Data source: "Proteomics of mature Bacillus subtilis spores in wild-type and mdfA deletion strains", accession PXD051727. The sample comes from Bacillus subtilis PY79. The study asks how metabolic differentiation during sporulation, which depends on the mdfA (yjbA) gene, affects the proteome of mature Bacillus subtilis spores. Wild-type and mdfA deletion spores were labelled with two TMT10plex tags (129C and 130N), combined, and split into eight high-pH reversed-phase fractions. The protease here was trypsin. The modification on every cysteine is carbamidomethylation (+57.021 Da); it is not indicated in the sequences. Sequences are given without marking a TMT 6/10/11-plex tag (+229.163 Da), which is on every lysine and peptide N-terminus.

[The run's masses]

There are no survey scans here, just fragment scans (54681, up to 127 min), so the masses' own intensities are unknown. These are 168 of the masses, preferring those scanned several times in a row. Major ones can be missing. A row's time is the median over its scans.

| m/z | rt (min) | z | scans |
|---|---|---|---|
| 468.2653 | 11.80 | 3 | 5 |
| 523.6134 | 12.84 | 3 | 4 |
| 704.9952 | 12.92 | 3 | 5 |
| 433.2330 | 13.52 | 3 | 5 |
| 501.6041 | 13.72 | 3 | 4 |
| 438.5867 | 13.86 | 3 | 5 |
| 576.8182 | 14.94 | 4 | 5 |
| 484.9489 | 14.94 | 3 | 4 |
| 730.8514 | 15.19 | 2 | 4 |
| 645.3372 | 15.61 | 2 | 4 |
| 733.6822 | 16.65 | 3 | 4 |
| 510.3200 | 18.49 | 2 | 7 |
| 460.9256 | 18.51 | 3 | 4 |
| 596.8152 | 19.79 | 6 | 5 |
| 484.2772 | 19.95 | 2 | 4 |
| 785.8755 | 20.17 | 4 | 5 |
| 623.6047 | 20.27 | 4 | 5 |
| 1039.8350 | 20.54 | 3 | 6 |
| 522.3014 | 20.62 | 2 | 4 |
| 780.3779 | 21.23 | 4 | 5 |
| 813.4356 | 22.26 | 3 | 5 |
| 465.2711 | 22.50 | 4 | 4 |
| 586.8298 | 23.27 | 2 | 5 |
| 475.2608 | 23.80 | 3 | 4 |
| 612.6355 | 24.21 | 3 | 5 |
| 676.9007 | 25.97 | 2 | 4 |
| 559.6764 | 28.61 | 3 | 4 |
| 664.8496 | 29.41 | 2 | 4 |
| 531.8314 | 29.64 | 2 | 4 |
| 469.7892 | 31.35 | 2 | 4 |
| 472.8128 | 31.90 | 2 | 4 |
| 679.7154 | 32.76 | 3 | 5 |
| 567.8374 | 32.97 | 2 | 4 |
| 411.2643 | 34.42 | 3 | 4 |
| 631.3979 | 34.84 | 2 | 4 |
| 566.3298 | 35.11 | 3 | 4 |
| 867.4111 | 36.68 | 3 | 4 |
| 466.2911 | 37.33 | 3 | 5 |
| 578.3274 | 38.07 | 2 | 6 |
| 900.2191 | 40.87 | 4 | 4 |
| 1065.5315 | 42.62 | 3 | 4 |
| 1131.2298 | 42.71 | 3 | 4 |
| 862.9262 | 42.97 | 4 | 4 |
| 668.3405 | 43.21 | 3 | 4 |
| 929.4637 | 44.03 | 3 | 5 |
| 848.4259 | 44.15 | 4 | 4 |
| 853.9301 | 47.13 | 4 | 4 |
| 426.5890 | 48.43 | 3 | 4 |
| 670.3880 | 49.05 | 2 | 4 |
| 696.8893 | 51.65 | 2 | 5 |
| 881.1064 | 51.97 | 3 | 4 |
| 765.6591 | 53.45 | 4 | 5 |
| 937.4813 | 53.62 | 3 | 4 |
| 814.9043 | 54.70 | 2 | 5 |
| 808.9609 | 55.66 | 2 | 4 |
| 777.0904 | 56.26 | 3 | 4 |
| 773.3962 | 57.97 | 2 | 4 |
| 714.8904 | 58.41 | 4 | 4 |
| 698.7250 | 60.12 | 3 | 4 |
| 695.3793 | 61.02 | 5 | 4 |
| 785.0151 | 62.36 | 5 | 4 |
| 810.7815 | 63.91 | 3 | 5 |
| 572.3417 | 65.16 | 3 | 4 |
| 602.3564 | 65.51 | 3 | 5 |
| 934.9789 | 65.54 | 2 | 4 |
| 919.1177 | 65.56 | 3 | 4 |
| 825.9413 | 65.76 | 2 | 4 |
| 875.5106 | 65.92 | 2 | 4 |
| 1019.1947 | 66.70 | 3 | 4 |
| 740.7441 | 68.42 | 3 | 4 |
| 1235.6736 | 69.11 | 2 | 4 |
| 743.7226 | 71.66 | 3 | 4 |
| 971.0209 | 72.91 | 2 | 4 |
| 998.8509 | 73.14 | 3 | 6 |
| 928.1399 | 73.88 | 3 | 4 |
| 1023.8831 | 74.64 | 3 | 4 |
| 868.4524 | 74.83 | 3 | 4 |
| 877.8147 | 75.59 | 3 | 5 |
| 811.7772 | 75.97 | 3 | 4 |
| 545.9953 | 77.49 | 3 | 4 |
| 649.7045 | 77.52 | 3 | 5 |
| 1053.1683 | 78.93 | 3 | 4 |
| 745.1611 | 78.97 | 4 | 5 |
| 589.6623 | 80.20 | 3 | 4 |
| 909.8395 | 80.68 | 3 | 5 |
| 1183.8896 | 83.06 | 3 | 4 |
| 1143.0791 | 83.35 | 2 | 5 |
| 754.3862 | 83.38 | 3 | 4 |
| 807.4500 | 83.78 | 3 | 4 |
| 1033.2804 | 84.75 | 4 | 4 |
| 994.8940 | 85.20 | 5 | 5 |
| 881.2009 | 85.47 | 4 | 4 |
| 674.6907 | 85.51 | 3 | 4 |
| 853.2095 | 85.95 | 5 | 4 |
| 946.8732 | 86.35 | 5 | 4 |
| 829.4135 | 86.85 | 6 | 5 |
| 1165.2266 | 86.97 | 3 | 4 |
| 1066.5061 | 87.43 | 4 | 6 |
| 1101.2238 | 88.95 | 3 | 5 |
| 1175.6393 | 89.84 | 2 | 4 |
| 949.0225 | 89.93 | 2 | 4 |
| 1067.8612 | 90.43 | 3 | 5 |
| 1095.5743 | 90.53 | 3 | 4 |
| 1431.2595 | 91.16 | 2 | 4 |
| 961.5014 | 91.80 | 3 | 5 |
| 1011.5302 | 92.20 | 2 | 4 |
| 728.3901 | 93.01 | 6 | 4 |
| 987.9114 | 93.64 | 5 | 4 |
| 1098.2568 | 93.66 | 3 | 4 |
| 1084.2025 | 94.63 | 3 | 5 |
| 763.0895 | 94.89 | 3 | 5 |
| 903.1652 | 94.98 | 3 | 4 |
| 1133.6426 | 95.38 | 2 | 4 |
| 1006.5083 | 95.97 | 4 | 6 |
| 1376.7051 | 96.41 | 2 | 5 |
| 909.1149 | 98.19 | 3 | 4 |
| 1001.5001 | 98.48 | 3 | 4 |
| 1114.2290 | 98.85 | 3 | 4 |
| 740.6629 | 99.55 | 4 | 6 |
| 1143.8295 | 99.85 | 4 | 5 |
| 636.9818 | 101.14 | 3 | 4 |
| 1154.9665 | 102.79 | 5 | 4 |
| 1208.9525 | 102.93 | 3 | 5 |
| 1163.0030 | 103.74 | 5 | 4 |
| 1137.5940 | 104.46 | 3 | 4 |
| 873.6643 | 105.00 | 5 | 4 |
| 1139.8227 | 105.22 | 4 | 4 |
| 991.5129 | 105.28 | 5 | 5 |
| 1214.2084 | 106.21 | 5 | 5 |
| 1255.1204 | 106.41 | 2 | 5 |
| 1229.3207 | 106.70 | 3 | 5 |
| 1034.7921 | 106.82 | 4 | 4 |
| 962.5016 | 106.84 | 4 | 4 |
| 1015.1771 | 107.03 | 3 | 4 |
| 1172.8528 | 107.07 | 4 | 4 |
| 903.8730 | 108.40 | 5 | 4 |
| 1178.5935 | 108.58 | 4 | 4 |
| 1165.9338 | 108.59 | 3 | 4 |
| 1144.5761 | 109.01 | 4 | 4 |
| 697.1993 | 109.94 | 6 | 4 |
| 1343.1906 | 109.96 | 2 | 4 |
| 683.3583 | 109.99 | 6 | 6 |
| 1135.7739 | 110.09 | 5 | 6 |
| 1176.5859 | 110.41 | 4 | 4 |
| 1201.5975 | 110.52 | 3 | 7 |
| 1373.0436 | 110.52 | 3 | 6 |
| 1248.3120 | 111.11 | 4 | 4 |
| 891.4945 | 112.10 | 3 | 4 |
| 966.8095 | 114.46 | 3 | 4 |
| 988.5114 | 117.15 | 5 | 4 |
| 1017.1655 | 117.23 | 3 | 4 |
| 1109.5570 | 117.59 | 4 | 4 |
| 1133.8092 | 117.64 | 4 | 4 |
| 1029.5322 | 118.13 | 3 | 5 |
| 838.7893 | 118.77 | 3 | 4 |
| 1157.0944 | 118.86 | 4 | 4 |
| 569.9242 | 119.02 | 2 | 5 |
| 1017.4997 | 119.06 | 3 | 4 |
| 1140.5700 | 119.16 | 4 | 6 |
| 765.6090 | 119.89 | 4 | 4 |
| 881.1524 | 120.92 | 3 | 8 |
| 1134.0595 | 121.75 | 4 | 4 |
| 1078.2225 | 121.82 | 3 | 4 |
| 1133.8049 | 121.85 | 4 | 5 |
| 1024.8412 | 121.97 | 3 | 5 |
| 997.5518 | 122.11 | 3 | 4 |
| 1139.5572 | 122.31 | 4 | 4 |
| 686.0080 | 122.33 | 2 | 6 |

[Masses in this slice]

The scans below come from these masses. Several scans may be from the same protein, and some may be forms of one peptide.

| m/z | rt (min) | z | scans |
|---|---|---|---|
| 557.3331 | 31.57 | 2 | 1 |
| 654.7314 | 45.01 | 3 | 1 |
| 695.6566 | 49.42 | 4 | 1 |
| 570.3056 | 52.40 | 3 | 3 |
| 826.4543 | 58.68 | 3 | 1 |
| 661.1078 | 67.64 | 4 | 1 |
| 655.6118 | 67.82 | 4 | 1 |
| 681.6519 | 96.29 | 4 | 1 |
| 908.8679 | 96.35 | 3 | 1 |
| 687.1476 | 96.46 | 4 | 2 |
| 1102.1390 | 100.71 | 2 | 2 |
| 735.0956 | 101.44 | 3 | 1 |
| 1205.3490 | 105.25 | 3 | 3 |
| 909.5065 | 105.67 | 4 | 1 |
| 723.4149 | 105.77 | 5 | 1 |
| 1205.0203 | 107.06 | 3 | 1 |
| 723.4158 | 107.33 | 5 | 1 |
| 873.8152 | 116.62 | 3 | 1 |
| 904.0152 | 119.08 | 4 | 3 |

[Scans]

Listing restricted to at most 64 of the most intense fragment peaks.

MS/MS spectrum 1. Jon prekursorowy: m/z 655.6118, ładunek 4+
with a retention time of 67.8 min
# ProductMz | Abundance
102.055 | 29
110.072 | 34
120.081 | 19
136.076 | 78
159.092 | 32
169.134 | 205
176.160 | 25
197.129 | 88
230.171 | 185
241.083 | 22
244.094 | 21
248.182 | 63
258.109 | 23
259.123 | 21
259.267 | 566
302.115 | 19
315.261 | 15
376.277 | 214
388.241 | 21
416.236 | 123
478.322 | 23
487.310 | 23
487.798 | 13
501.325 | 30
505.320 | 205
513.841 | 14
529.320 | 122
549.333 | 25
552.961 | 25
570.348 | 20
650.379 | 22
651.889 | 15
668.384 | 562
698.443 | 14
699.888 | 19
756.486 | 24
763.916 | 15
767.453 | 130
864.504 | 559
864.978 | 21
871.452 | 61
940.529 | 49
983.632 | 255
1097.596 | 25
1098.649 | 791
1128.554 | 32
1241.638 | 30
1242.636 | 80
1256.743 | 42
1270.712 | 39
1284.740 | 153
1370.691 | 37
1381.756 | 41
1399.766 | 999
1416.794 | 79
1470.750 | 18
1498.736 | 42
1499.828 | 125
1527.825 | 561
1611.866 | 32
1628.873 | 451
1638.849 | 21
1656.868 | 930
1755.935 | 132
Putative peptide: GELPKDWDQEVPVYEK
Confidence: 0.99
Identified fragments: imm E = 102.055, imm Y = 136.076, imm W = 159.092, int(VP-CO) = 169.134, int(VP) = 197.129, whole tag = 230.171, int(DQ) = 244.094, int(QE) = 258.109, int(DW) = 302.115, y(1) = 376.277, a(2) = 388.241, b(2) = 416.236, y(2)-H2O = 487.310, a(3) = 501.325, y(2) = 505.320, b(3) = 529.320, int(PKD) = 570.348, y(3)-H2O = 650.379, y(3) = 668.384, y(4) = 767.453, y(5) = 864.504, int(PKDWD) = 871.452, b(5) = 983.632, b(6) = 1098.649, a(7) = 1256.743, b(7) = 1284.740, b(8)-H2O = 1381.756, b(8) = 1399.766, a(9) = 1499.828, b(9) = 1527.825, a(10) = 1628.873, b(10)-H2O = 1638.849, b(10) = 1656.868, b(11) = 1755.935

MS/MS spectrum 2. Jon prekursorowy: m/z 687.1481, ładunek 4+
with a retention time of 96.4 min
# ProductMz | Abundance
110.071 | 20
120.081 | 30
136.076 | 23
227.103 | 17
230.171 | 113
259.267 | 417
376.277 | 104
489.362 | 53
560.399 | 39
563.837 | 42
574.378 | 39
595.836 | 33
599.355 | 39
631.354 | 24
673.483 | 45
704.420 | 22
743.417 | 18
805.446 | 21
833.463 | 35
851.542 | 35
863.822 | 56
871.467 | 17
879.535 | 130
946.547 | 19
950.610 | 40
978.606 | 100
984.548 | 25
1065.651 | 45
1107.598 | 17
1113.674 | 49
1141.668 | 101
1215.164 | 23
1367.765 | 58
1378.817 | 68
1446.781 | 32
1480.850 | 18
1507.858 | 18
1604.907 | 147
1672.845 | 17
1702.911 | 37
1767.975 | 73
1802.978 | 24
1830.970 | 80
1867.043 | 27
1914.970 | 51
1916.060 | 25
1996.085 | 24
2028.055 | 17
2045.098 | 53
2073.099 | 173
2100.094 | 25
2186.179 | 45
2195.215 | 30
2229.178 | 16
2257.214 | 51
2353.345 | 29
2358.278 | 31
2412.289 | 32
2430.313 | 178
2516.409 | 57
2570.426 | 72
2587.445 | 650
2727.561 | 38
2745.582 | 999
Putative peptide: YKEVYPELAEQLELAIK and a sodium ion in place of a proton (+21.982 Da), position not fixed by the fragments
Confidence: 0.90
Identified fragments: imm Y = 136.076, whole tag = 230.171, y(1) = 376.277, y(2) = 489.362, y(3) = 560.399, y(4) = 673.483, a(3) = 851.542, b(3) = 879.535, a(4) = 950.610, b(4) = 978.606, a(5) = 1113.674, b(5) = 1141.668, b(7) = 1367.765, y(10) = 1378.817, b(8) = 1480.850, y(11) = 1507.858, y(12) = 1604.907, b(10) = 1702.911, y(13) = 1767.975, a(11) = 1802.978, b(11) = 1830.970, y(14) = 1867.043, y(15) = 1996.085, a(13) = 2045.098, b(13) = 2073.099, b(14) = 2186.179, b(15) = 2257.214, y(16) = 2353.345, parent = 2745.582

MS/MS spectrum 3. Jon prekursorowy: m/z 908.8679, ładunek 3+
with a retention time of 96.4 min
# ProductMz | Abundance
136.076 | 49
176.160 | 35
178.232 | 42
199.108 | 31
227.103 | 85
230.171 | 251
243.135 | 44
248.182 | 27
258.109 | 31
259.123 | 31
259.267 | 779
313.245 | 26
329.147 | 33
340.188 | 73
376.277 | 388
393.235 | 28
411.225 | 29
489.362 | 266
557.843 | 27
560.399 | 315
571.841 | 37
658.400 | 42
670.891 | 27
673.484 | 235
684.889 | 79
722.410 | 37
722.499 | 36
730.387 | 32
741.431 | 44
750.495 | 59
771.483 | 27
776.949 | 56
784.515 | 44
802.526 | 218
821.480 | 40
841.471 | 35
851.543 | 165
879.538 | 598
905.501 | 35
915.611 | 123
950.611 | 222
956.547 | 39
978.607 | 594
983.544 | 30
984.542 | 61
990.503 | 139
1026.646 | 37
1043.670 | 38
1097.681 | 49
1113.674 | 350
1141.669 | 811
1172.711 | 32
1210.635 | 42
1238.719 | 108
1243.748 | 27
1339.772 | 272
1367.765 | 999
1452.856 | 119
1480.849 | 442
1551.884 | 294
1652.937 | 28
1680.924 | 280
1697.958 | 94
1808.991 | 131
Putative peptide: YKEVYPELAEQLELAIK as its M+1 isotope
Confidence: 0.99
Identified fragments: imm Y = 136.076, int(PE-CO) = 199.108, int(PE) = 227.103, whole tag = 230.171, int(EL) = 243.135, int(EQ) = 258.109, int(AEQ) = 329.147, int(PEL) = 340.188, y(1) = 376.277, b(1) = 393.235, int(PELA) = 411.225, y(2) = 489.362, y(3) = 560.399, y(4) = 673.484, a(2) = 722.499, b(2) = 750.495, y(5)-H2O = 784.515, y(5) = 802.526, a(3) = 851.543, b(3) = 879.538, y(6) = 915.611, a(4) = 950.611, b(4) = 978.607, y(7)-NH3 = 1026.646, y(7) = 1043.670, a(5) = 1113.674, b(5) = 1141.669, y(8) = 1172.711, b(6) = 1238.719, y(9) = 1243.748, a(7) = 1339.772, b(7) = 1367.765, a(8) = 1452.856, b(8) = 1480.849, b(9) = 1551.884, a(10) = 1652.937, b(10) = 1680.924, b(11) = 1808.991

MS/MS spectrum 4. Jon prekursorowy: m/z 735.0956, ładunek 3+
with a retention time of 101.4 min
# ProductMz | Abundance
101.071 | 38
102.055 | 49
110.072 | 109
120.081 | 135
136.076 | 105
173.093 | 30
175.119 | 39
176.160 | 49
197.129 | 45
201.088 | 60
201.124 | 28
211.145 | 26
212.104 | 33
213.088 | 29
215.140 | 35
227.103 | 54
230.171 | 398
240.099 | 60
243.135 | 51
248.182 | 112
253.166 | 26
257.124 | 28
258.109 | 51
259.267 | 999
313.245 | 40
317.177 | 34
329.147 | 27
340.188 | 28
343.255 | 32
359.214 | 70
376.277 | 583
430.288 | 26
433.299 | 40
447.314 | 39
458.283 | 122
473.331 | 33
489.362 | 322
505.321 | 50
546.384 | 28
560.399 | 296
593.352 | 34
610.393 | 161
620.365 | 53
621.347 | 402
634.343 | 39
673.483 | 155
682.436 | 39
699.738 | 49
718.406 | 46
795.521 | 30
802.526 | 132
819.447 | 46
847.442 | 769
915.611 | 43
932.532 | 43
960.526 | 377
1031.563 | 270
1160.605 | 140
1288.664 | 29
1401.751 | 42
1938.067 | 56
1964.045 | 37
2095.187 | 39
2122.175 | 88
Against scan 2, the neutral mass is about 542.30 Da lighter. Shared peaks include that scan's y(1), y(2), y(3) and y(4). Shifted by that mass: that scan's b(10) to 1160.605 (b(8) here), b(11) to 1288.664 (b(9) here).
Putative peptide: EVYPELAEQLELAIK
Confidence: 0.99
Identified fragments: imm Q = 101.071, imm E = 102.055, imm Y = 136.076, int(AE-CO) = 173.093, int(AE) = 201.088, int(EL-CO) = 215.140, int(PE) = 227.103, whole tag = 230.171, int(EQ-H2O) = 240.099, int(EL) = 243.135, int(EQ) = 258.109, int(AEQ) = 329.147, int(PEL) = 340.188, b(1) = 359.214, y(1) = 376.277, a(2) = 430.288, b(2) = 458.283, y(2) = 489.362, y(3) = 560.399, a(3) = 593.352, b(3) = 621.347, y(4) = 673.483, b(4) = 718.406, y(5) = 802.526, a(5) = 819.447, b(5) = 847.442, y(6) = 915.611, a(6) = 932.532, b(6) = 960.526, b(7) = 1031.563, b(8) = 1160.605, b(9) = 1288.664, b(10) = 1401.751

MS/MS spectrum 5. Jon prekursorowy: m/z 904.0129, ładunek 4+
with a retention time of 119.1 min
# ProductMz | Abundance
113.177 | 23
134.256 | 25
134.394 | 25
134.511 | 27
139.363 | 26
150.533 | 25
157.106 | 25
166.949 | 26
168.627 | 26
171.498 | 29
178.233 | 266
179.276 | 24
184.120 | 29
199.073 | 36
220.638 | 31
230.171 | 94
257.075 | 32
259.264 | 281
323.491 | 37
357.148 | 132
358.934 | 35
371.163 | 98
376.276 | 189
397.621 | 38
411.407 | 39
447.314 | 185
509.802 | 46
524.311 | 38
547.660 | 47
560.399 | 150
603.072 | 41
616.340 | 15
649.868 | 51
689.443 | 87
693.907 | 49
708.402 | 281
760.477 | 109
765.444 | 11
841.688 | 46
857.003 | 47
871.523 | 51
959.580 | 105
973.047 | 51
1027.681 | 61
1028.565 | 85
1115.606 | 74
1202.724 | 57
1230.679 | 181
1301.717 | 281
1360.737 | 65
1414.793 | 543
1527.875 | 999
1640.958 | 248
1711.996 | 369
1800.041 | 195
Putative peptide: SKNETPDALLIASGSEVGLAIEAQAELAK
Confidence: 0.90
Identified fragments: whole tag = 230.171, y(1) = 376.276, y(2) = 447.314, b(5)^2 = 509.802, y(3) = 560.399, y(4) = 689.443, y(5) = 760.477, y(6)-NH3 = 871.523, y(7) = 959.580, b(7) = 1230.679, b(8) = 1301.717, b(9) = 1414.793, b(10) = 1527.875, b(11) = 1640.958, b(12) = 1711.996

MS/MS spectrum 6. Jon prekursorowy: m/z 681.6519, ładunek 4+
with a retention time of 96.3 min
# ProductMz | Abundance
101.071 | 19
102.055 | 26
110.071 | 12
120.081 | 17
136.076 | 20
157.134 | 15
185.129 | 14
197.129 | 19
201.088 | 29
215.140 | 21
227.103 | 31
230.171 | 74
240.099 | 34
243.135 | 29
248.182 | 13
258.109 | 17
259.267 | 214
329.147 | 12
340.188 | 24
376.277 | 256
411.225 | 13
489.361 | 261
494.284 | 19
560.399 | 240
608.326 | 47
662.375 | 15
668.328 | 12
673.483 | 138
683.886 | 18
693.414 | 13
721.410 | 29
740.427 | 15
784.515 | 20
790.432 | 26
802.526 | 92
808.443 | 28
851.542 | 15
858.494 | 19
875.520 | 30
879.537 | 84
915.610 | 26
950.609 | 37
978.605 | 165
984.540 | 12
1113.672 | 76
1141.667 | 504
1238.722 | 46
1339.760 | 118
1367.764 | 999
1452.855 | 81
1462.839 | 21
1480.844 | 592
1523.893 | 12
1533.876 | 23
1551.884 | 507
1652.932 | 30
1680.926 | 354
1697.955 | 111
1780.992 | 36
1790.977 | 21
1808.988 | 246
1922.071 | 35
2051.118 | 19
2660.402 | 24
Against scan 2, the neutral mass is about 21.98 Da lighter. Recurring here: scan 2's b(4), b(5), b(7), b(8), y(1), y(2), y(3) and y(4). Shifted by that mass: that scan's b(10) to 1680.926, b(11) to 1808.988, b(13) to 2051.118.
Putative peptide: YKEVYPELAEQLELAIK
Confidence: 0.99
Identified fragments: imm Q = 101.071, imm E = 102.055, imm Y = 136.076, int(LA-CO) = 157.134, int(LA) = 185.129, int(AE) = 201.088, int(EL-CO) = 215.140, int(PE) = 227.103, whole tag = 230.171, int(EQ-H2O) = 240.099, int(EL) = 243.135, int(EQ) = 258.109, int(AEQ) = 329.147, int(PEL) = 340.188, y(1) = 376.277, int(PELA) = 411.225, y(2) = 489.361, y(15)^4 = 494.284, y(3) = 560.399, int(PELAEQ) = 668.328, y(4) = 673.483, y(5)-H2O = 784.515, y(5) = 802.526, a(3) = 851.542, b(3) = 879.537, y(6) = 915.610, a(4) = 950.609, b(4) = 978.605, a(5) = 1113.672, b(5) = 1141.667, b(6) = 1238.722, b(7) = 1367.764, a(8) = 1452.855, b(8)-H2O = 1462.839, b(8) = 1480.844, a(9) = 1523.893, b(9)-H2O = 1533.876, b(9) = 1551.884, a(10) = 1652.932, b(10) = 1680.926, a(11) = 1780.992, b(11)-H2O = 1790.977, b(11) = 1808.988, b(12) = 1922.071, b(13) = 2051.118

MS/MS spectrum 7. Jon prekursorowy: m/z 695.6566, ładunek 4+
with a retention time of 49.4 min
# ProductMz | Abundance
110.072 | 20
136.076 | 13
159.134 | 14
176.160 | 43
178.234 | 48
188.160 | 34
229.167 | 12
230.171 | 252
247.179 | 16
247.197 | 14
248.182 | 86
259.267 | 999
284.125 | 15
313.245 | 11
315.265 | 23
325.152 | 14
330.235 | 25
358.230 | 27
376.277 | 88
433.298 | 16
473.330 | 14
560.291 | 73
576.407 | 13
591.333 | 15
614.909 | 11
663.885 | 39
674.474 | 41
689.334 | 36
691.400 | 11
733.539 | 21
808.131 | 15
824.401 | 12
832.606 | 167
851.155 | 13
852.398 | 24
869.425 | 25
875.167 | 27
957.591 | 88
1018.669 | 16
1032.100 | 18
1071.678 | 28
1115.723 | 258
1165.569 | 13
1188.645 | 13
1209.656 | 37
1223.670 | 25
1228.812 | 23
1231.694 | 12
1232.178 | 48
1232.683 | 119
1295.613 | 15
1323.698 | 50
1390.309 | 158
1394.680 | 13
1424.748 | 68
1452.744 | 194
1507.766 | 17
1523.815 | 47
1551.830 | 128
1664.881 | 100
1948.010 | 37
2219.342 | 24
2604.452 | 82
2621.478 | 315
Putative peptide: QSDEYKNEVLPADVKK
Confidence: 0.99
Identified fragments: imm Y = 136.076, whole tag = 230.171, int(PAD) = 284.125, a(1) = 330.235, b(1) = 358.230, y(1) = 376.277, b(3) = 560.291, y(7)^2 = 614.909, b(4) = 689.334, parent-NH3^4 = 691.400, y(2) = 733.539, y(15)^3 = 808.131, a(5) = 824.401, y(3) = 832.606, b(5) = 852.398, y(5) = 1018.669, y(6) = 1115.723, b(6) = 1209.656, y(7) = 1228.812, b(7) = 1323.698, parent^2 = 1390.309, a(8) = 1424.748, b(8) = 1452.744, b(13) = 1948.010

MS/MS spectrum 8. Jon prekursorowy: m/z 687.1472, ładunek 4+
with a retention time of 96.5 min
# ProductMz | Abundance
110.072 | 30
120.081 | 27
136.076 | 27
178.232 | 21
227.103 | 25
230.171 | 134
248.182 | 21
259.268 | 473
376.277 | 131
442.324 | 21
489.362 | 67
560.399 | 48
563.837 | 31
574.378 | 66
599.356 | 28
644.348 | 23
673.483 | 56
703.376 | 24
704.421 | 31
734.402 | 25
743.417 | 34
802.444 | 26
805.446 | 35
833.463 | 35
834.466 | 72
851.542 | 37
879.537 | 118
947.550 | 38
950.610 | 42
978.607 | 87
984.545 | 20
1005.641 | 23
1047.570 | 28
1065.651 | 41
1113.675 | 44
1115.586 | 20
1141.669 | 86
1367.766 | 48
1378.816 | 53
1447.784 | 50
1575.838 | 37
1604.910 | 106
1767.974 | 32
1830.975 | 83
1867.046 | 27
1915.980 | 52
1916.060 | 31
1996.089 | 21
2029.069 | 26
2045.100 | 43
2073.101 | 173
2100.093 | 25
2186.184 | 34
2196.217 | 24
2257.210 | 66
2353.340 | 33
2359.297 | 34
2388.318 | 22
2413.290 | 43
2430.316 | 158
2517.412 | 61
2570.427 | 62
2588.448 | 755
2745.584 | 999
The same precursor as scan 2 and at about the same time. Shared peaks include scan 2's y(3), y(4), y(10), y(12), y(13), y(14), y(15) and y(16).
Putative peptide: YKEVYPELAEQLELAIK plus a sodium ion in place of a proton (+21.982 Da), site not determined
Confidence: 0.90
Identified fragments: imm Y = 136.076, whole tag = 230.171, y(1) = 376.277, y(2) = 489.362, y(3) = 560.399, y(4) = 673.483, a(3) = 851.542, b(3) = 879.537, a(4) = 950.610, b(4) = 978.607, a(5) = 1113.675, b(5) = 1141.669, b(7) = 1367.766, y(10) = 1378.816, y(12) = 1604.910, y(13) = 1767.974, b(11) = 1830.975, y(14) = 1867.046, y(15) = 1996.089, a(13) = 2045.100, b(13) = 2073.101, b(14) = 2186.184, b(15) = 2257.210, y(16) = 2353.340, parent = 2745.584

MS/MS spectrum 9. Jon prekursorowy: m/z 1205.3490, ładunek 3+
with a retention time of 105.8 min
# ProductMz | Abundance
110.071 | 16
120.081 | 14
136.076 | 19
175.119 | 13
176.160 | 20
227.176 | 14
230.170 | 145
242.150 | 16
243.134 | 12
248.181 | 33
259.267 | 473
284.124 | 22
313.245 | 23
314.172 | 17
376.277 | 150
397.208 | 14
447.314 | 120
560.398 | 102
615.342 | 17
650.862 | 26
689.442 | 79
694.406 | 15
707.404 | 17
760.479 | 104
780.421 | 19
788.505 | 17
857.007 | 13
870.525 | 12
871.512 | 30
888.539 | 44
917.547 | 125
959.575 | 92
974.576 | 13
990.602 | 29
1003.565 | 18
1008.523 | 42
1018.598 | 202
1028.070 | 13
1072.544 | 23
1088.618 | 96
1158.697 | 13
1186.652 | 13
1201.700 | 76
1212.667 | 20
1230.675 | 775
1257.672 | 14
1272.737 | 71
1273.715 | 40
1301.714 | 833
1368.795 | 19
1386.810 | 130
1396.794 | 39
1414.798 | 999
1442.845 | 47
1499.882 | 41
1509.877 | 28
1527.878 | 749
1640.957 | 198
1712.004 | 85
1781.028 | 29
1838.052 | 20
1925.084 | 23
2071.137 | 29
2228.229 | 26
Putative peptide: SKNETPDALLIASGSEVGLAIEAQAELAK as its M+1 isotope
Confidence: 0.99
Identified fragments: int(LL) = 227.176, whole tag = 230.170, int(GLA) = 242.150, int(IE) = 243.134, int(PDA) = 284.124, int(AIE) = 314.172, y(1) = 376.277, int(PDAL) = 397.208, y(2) = 447.314, y(3) = 560.398, y(4) = 689.442, y(5) = 760.479, b(3) = 788.505, y(6)-H2O = 870.525, y(6)-NH3 = 871.512, y(6) = 888.539, b(4) = 917.547, y(7) = 959.575, a(5) = 990.602, b(5) = 1018.598, y(8) = 1088.618, y(9) = 1201.700, b(7)-H2O = 1212.667, b(7) = 1230.675, y(10) = 1272.737, a(8) = 1273.715, b(8) = 1301.714, y(11)-NH3 = 1368.795, a(9) = 1386.810, b(9)-H2O = 1396.794, b(9) = 1414.798, y(12) = 1442.845, a(10) = 1499.882, b(10)-H2O = 1509.877, b(10) = 1527.878, b(11) = 1640.957, b(12) = 1712.004, b(13)-H2O = 1781.028, b(14)-H2O = 1838.052, b(15)-H2O = 1925.084, b(18) = 2228.229

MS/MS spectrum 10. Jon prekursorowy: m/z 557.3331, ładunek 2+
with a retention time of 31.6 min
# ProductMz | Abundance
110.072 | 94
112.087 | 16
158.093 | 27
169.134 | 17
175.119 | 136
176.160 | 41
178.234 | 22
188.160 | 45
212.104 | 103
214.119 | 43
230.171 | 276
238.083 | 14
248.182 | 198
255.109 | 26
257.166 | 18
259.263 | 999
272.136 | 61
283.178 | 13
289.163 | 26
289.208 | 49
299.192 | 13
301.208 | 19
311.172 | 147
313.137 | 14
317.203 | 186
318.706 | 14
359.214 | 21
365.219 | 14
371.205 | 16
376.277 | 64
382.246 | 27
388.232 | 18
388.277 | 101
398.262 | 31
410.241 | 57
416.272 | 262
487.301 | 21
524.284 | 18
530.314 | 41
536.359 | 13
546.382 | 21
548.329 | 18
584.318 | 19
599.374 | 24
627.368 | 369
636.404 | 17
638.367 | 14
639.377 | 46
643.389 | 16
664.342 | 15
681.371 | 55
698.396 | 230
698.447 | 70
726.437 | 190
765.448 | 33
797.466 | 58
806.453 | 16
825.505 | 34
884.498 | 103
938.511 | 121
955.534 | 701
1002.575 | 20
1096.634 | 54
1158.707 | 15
Putative peptide: SVPNVVNR
Confidence: 0.99
Identified fragments: imm R-NH3 = 112.087, y(1)-NH3 = 158.093, y(1) = 175.119, whole tag = 230.171, y(2)-NH3 = 272.136, y(2) = 289.163, a(1) = 289.208, int(VPN) = 311.172, b(1) = 317.203, y(3)-NH3 = 371.205, y(3) = 388.232, a(2) = 388.277, b(2)-H2O = 398.262, int(VPNV) = 410.241, b(2) = 416.272, y(4) = 487.301, int(PNVVN) = 524.284, parent-H2O^2 = 548.329, y(5)-NH3 = 584.318, a(4) = 599.374, b(4) = 627.368, y(6)-NH3 = 681.371, y(6) = 698.396, a(5) = 698.447, b(5) = 726.437, y(7) = 797.466, b(6) = 825.505

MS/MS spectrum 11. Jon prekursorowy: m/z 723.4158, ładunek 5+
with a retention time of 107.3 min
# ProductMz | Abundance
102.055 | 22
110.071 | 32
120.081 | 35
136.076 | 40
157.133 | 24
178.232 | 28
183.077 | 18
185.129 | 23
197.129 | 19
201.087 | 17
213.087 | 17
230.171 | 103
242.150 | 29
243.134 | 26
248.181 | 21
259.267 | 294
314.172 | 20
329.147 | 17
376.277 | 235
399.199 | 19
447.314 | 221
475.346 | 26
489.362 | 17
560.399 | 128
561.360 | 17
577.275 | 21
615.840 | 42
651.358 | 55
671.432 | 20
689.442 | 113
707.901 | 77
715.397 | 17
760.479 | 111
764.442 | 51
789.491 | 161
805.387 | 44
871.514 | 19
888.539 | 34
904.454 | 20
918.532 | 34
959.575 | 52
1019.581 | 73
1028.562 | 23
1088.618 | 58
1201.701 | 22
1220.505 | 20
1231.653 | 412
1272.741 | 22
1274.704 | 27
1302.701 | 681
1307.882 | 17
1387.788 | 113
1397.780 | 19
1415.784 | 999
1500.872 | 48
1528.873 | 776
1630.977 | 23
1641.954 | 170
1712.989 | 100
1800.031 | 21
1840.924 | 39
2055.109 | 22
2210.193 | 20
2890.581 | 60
Same neutral mass as scan 5, in a different charge state, but 12 min earlier. The peaks in common include that scan's y(1), y(2), y(3), y(4), y(5) and y(7).
Putative peptide: SKNETPDALLIASGSEVGLAIEAQAELAK
Confidence: 0.90
Identified fragments: imm E = 102.055, whole tag = 230.171, int(GLA) = 242.150, int(AIE) = 314.172, int(EAQ) = 329.147, y(1) = 376.277, y(2) = 447.314, y(3) = 560.399, b(7)^2 = 615.840, b(8)^2 = 651.358, y(4)-H2O = 671.432, y(4) = 689.442, b(9)^2 = 707.901, y(5) = 760.479, b(10)^2 = 764.442, y(6)-NH3 = 871.514, y(6) = 888.539, y(7) = 959.575, y(8) = 1088.618, y(9) = 1201.701, y(10) = 1272.741, b(9)-NH3 = 1397.780, b(16)-NH3 = 2055.109

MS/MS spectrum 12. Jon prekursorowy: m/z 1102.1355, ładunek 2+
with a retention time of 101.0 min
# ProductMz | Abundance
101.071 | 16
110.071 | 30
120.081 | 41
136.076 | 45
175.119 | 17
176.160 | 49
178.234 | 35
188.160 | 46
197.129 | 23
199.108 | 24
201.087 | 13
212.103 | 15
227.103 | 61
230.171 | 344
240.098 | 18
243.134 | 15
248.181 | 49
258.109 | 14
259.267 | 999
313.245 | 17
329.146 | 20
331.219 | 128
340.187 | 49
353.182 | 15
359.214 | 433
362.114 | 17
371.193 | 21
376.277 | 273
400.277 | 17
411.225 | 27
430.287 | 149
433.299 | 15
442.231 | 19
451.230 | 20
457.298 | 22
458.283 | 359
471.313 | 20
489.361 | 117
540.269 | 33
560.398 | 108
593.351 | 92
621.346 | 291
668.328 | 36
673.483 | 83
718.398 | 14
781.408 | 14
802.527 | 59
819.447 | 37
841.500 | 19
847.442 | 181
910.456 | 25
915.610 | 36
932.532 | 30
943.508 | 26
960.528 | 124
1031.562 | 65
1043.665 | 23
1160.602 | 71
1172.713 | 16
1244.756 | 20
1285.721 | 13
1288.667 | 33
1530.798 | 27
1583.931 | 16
The same neutral mass as scan 4, in a different charge state and at about the same time. Shared peaks include scan 4's b(8), b(9), y(1), y(2), y(3), y(4), y(5) and y(6).
Putative peptide: EVYPELAEQLELAIK
Confidence: 0.99
Identified fragments: imm Q = 101.071, imm Y = 136.076, int(PE-CO) = 199.108, int(AE) = 201.087, int(PE) = 227.103, whole tag = 230.171, int(EQ-H2O) = 240.098, int(EL) = 243.134, int(EQ) = 258.109, int(AEQ) = 329.146, a(1) = 331.219, int(PEL) = 340.187, int(EQL-H2O) = 353.182, b(1) = 359.214, int(EQL) = 371.193, y(1) = 376.277, int(PELA) = 411.225, a(2) = 430.287, int(LAEQ) = 442.231, b(2) = 458.283, y(2) = 489.361, int(PELAE) = 540.269, y(3) = 560.398, a(3) = 593.351, b(3) = 621.346, int(PELAEQ) = 668.328, y(4) = 673.483, b(4) = 718.398, y(5) = 802.527, a(5) = 819.447, b(5) = 847.442, y(6) = 915.610, a(6) = 932.532, b(6) = 960.528, b(7) = 1031.562, y(7) = 1043.665, b(8) = 1160.602, y(8) = 1172.713, b(9) = 1288.667, b(11) = 1530.798

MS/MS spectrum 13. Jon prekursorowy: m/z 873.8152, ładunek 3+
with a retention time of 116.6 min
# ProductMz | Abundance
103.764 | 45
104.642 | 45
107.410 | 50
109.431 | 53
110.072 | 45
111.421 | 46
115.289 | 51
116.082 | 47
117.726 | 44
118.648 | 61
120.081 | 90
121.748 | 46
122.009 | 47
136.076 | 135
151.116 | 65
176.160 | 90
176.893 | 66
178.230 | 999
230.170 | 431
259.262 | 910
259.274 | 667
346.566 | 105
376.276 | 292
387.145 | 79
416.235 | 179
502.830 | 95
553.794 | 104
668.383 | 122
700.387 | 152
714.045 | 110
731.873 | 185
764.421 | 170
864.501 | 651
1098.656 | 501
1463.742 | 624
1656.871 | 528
The same neutral mass as scan 1, in a different charge state, but 49 min later. Shared peaks include scan 1's b(2), b(6), b(10), y(1), y(3) and y(5).
Putative peptide: GELPKDWDQEVPVYEK
Confidence: 0.99
Identified fragments: imm Y = 136.076, whole tag = 230.170, y(1) = 376.276, b(2) = 416.235, y(3) = 668.383, b(8)^2 = 700.387, b(9)^2 = 764.421, y(5) = 864.501, b(6) = 1098.656, b(10) = 1656.871

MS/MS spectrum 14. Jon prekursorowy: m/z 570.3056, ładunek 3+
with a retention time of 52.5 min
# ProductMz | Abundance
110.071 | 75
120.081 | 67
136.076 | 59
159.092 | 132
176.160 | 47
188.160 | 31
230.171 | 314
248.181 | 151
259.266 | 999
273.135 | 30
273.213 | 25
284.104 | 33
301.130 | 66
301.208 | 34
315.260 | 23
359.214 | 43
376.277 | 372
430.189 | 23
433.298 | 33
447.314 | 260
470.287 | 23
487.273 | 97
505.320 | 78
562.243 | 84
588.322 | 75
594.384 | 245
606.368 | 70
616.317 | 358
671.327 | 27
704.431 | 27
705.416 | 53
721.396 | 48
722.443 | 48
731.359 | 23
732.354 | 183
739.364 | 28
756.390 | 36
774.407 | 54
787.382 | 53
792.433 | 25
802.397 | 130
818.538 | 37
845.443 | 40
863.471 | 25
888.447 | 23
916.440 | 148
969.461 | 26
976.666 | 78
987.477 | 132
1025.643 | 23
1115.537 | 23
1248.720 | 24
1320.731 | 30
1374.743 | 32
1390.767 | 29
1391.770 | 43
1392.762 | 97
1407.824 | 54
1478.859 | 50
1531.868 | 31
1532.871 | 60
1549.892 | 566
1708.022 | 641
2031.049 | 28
Putative peptide: EQEWNAQFAK
Confidence: 0.99
Identified fragments: imm F = 120.081, imm W = 159.092, whole tag = 230.171, b(1) = 359.214, y(1) = 376.277, y(2) = 447.314, b(2) = 487.273, a(3) = 588.322, y(3) = 594.384, b(3) = 616.317, y(4)-H2O = 704.431, y(4)-NH3 = 705.416, y(4) = 722.443, a(4) = 774.407, b(4) = 802.397, a(5) = 888.447, b(5) = 916.440, b(6)-H2O = 969.461, b(6) = 987.477, b(7) = 1115.537

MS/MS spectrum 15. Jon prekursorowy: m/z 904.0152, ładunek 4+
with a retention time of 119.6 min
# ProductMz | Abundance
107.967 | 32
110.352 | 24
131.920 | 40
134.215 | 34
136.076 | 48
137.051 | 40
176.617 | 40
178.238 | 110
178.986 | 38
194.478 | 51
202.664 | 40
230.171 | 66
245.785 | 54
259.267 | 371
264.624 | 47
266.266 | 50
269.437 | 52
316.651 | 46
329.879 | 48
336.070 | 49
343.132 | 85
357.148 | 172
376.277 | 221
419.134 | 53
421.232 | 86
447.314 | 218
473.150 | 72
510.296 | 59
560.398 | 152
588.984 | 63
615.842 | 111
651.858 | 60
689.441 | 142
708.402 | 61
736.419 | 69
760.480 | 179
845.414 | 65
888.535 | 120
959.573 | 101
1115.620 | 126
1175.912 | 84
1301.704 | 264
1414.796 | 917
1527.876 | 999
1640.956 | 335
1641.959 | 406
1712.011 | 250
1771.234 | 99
The same precursor as scan 5 and at about the same time. Recurring here: scan 5's b(11), b(12), y(1), y(2), y(3), y(4), y(5) and y(7).
Putative peptide: SKNETPDALLIASGSEVGLAIEAQAELAK
Confidence: 0.90
Identified fragments: whole tag = 230.171, y(1) = 376.277, y(2) = 447.314, int(PDALL) = 510.296, y(3) = 560.398, b(7)^2 = 615.842, y(4) = 689.441, y(5) = 760.480, y(6) = 888.535, y(7) = 959.573, b(8) = 1301.704, b(9) = 1414.796, b(10) = 1527.876, b(11) = 1640.956, b(11) isotope = 1641.959, b(12) = 1712.011

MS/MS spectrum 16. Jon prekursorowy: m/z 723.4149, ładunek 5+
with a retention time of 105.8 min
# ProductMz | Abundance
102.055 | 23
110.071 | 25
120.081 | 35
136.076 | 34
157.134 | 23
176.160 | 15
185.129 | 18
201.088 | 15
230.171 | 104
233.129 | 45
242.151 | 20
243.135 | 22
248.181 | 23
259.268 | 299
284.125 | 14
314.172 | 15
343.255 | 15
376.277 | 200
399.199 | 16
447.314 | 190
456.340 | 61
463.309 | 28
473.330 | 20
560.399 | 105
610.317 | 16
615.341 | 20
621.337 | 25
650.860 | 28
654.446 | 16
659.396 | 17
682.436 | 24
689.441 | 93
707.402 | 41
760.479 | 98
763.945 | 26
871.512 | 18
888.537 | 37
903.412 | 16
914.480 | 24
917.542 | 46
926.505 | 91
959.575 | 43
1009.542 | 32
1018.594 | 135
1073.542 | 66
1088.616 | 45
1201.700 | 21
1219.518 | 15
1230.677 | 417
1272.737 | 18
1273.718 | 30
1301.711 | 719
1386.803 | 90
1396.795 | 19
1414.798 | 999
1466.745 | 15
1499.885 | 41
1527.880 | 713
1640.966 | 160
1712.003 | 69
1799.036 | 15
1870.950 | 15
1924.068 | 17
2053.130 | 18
Same precursor as scan 11, but 2 min earlier. The peaks in common include that scan's y(3), y(4), y(5), y(6), y(7), y(8), y(9) and y(10).
Putative peptide: SKNETPDALLIASGSEVGLAIEAQAELAK
Confidence: 0.99
Identified fragments: imm E = 102.055, int(AL-CO) = 157.134, int(AL) = 185.129, int(EA) = 201.088, whole tag = 230.171, int(GLA) = 242.151, int(IE) = 243.135, int(PDA) = 284.125, int(AIE) = 314.172, y(1) = 376.277, y(2) = 447.314, y(3) = 560.399, y(4) = 689.441, y(5) = 760.479, y(6)-NH3 = 871.512, y(6) = 888.537, b(4) = 917.542, y(7) = 959.575, b(5) = 1018.594, y(8) = 1088.616, y(9) = 1201.700, b(7) = 1230.677, y(10) = 1272.737, a(8) = 1273.718, b(8) = 1301.711, a(9) = 1386.803, b(9)-H2O = 1396.795, b(9) = 1414.798, a(10) = 1499.885, b(10) = 1527.880, b(11) = 1640.966, b(12) = 1712.003, b(13) = 1799.036

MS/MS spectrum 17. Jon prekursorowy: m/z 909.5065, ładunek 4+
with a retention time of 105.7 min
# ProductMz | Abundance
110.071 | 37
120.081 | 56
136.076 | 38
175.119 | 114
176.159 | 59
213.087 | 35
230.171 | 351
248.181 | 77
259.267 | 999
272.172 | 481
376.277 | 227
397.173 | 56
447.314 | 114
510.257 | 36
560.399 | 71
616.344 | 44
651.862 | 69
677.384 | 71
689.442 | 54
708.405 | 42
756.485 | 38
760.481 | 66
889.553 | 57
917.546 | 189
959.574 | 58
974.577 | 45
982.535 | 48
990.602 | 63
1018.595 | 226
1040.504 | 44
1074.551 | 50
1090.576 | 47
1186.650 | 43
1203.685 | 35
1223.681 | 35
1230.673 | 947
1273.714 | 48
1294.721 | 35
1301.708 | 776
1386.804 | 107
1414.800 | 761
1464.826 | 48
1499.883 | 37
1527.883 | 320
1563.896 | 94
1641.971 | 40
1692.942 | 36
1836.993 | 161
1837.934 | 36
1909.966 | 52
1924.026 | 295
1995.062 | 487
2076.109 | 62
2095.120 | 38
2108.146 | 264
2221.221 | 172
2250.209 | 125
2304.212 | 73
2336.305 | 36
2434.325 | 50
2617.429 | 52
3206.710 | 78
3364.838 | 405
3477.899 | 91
Against scan 11, this peptide measures about 21.95 Da heavier. Recurring here: scan 11's y(1), y(2), y(3), y(4), y(5) and y(7). Moved by the same mass: that scan's y(9) to 1223.681, y(10) to 1294.721.
Putative peptide: SKNETPDALLIASGSEVGLAIEAQAELAK with a sodium ion in place of a proton (+21.982 Da) (unlocalised)
Confidence: 0.90
Identified fragments: int(PD) = 213.087, whole tag = 230.171, y(1) = 376.277, y(2) = 447.314, y(3) = 560.399, y(4) = 689.442, y(5) = 760.481, a(4) = 889.553, b(4) = 917.546, y(7) = 959.574, a(5) = 990.602, b(5) = 1018.595, y(9) = 1223.681, b(7) = 1230.673, a(8) = 1273.714, y(10) = 1294.721, b(8) = 1301.708, a(9) = 1386.804, b(9) = 1414.800, y(12) = 1464.826, a(10) = 1499.883, b(10) = 1527.883, y(13) = 1563.896, y(14) = 1692.942, y(16) = 1836.993, y(17) = 1924.026, y(18) = 1995.062, y(19) = 2108.146, y(20) = 2221.221, y(24) = 2617.429

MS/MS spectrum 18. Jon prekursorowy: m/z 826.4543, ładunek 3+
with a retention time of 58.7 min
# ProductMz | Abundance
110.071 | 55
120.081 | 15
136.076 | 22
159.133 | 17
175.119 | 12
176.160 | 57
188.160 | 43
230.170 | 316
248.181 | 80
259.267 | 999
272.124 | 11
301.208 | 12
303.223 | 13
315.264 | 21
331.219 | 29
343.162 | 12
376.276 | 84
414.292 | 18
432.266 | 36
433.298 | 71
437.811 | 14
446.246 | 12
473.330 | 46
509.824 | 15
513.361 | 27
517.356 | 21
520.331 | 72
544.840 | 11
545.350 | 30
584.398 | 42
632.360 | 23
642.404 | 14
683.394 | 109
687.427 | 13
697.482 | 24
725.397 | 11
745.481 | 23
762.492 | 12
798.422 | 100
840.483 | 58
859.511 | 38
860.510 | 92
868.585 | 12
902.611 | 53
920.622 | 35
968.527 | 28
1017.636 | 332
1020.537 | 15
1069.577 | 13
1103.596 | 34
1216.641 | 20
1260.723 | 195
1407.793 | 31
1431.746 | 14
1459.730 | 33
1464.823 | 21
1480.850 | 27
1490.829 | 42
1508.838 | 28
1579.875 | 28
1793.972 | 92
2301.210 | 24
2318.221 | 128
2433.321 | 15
Putative peptide: TTIKN[Deamidated]AGDFTAVDYSGK as its M+1 isotope
Confidence: 0.90
Identified fragments: imm F = 120.081, imm Y = 136.076, whole tag = 230.170, a(1) = 303.223, b(1) = 331.219, y(1) = 376.276, b(2) = 432.266, y(2) = 433.298, a(3) = 517.356, y(3) = 520.331, b(6)^2 = 544.840, b(3) = 545.350, y(4) = 683.394, int(TIKN[Deamidated]) = 687.427, y(5) = 798.422, b(4) = 902.611, y(7) = 968.527, b(5) = 1017.636, y(8) = 1069.577, y(9) = 1216.641, b(8) = 1260.723, b(9) = 1407.793, y(12) = 1459.730, a(10) = 1480.850, b(10)-H2O = 1490.829, b(10) = 1508.838, b(11) = 1579.875, b(13) = 1793.972

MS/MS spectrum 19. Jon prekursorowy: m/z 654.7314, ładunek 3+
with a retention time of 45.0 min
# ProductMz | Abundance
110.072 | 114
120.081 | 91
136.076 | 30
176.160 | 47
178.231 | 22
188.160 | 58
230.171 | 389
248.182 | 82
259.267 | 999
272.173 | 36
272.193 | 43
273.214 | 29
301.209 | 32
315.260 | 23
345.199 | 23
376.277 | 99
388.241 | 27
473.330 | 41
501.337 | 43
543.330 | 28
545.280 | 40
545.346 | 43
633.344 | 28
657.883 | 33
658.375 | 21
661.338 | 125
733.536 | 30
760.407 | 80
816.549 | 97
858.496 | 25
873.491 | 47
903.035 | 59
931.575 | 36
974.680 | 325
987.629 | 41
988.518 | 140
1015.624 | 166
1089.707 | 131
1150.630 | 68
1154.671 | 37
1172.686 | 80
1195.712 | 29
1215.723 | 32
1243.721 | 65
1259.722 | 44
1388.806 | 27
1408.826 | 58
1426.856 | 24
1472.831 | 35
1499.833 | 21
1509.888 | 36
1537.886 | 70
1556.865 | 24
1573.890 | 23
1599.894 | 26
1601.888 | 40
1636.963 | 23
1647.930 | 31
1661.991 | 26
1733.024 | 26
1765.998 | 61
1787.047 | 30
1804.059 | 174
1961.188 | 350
Putative peptide: ASSGEVLN[Deamidated]GLAKK
Confidence: 0.99
Identified fragments: whole tag = 230.171, a(1) = 273.214, b(1) = 301.209, y(1) = 376.277, b(2) = 388.241, a(5) = 633.344, b(5) = 661.338, y(2) = 733.536, b(6) = 760.407, b(7) = 873.491, y(5) = 974.680, b(8) = 988.518, y(6) = 1089.707, y(12) = 1661.991

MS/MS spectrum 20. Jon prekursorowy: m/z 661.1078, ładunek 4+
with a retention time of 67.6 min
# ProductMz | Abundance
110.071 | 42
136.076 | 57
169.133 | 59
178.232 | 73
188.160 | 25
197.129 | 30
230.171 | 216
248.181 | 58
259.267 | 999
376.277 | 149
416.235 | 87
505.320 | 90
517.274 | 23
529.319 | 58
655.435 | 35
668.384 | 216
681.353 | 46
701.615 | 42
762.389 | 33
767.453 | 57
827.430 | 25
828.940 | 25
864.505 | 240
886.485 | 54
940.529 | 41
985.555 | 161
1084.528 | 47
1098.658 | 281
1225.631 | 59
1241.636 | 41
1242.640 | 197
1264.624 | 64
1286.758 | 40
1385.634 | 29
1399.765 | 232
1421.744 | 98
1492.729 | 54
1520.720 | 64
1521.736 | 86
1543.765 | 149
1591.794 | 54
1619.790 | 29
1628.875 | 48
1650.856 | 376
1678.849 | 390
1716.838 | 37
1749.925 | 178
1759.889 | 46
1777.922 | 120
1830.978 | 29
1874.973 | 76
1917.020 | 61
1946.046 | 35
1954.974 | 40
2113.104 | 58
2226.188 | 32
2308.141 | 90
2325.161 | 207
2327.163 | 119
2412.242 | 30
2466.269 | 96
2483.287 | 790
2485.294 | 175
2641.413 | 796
Against scan 13, the neutral mass is about 21.98 Da heavier. Shared peaks include that scan's b(2), b(6), y(1), y(3) and y(5). Moved by the same mass: scan 13's b(10) to 1678.849.
Putative peptide: GELPKDWDQEVPVYEK and a sodium ion in place of a proton (+21.982 Da), position not fixed by the fragments
Confidence: 0.90
Identified fragments: imm Y = 136.076, whole tag = 230.171, y(1) = 376.277, b(2) = 416.235, y(2) = 505.320, b(3) = 529.319, y(3) = 668.384, y(4) = 767.453, y(5) = 864.505, b(6) = 1098.658, y(8)-NH3 = 1225.631, b(8) = 1399.765, y(10) = 1543.765, a(10) = 1650.856, b(10) = 1678.849, a(11) = 1749.925, b(11) = 1777.922, b(12) = 1874.973, y(13) = 2113.104, y(14) = 2226.188, parent = 2641.413

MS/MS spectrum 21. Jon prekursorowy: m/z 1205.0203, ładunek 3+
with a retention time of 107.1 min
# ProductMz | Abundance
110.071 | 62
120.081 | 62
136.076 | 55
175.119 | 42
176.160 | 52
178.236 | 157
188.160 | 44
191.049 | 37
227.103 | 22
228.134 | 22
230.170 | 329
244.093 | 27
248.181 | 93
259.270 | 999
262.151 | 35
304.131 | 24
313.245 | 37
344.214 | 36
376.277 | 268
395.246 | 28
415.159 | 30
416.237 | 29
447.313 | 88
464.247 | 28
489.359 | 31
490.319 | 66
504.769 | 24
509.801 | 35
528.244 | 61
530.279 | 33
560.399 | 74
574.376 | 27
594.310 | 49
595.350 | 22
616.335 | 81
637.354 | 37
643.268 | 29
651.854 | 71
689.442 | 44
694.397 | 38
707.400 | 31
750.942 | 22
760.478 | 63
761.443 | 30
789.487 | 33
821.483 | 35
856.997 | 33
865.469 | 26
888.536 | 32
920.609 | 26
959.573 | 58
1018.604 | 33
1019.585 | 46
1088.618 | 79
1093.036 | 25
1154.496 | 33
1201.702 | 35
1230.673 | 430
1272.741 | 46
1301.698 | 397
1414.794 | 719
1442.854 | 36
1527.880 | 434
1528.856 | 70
Same neutral mass as scan 16, in a different charge state. Recurring here: scan 16's y(3), y(4), y(5), y(6), y(7), y(8), y(9) and y(10).
Putative peptide: SKNETPDALLIASGSEVGLAIEAQAELAK
Confidence: 0.99
Identified fragments: whole tag = 230.170, int(NE) = 244.093, y(1) = 376.277, y(2) = 447.313, b(5)^2 = 509.801, y(3) = 560.399, y(4) = 689.442, y(5) = 760.478, y(6) = 888.536, y(7) = 959.573, b(5) = 1018.604, y(8) = 1088.618, y(9) = 1201.702, b(7) = 1230.673, y(10) = 1272.741, b(9) = 1414.794, y(12) = 1442.854, b(10) = 1527.880

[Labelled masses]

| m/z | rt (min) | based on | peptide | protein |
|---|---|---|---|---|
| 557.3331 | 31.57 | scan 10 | SVPNVVNR | tkt |
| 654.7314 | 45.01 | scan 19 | ASSGEVLN[Deamidated]GLAKK | tkt |
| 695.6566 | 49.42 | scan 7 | QSDEYKNEVLPADVKK | tkt |
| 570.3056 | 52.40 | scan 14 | EQEWNAQFAK | tkt |
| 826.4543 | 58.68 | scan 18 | TTIKN[Deamidated]AGDFTAVDYSGK as its M+1 isotope | tkt |
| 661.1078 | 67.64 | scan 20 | GELPKDWDQEVPVYEK and a sodium ion in place of a proton (+21.982 Da), position not fixed by the fragments | tkt |
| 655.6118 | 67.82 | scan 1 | GELPKDWDQEVPVYEK | tkt |
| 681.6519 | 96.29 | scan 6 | YKEVYPELAEQLELAIK | tkt |
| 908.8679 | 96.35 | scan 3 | YKEVYPELAEQLELAIK as its M+1 isotope | tkt |
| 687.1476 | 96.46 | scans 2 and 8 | YKEVYPELAEQLELAIK plus a sodium ion in place of a proton (+21.982 Da), site not determined | tkt |
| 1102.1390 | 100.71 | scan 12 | EVYPELAEQLELAIK | tkt |
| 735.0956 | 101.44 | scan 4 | EVYPELAEQLELAIK | tkt |
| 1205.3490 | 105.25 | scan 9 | SKNETPDALLIASGSEVGLAIEAQAELAK as its M+1 isotope | tkt |
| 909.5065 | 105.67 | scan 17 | SKNETPDALLIASGSEVGLAIEAQAELAK with a sodium ion in place of a proton (+21.982 Da) (unlocalised) | tkt |
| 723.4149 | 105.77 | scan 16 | SKNETPDALLIASGSEVGLAIEAQAELAK | tkt |
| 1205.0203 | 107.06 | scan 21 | SKNETPDALLIASGSEVGLAIEAQAELAK | tkt |
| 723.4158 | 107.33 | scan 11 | SKNETPDALLIASGSEVGLAIEAQAELAK | tkt |
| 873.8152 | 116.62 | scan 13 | GELPKDWDQEVPVYEK | tkt |
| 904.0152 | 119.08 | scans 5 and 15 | SKNETPDALLIASGSEVGLAIEAQAELAK | tkt |

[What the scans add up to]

- Scans 1, 2, 3, 4, 5, 6, 7, 8, 9, 10, 11, 12, 13, 14, 15, 16, 17, 18, 19, 20 and 21: 9 peptides of Transketolase (tkt, P45694). These scans cover residues 308-350, 358-370, 387-403, 547-575, 594-609 and 653-660 of its 667 residues.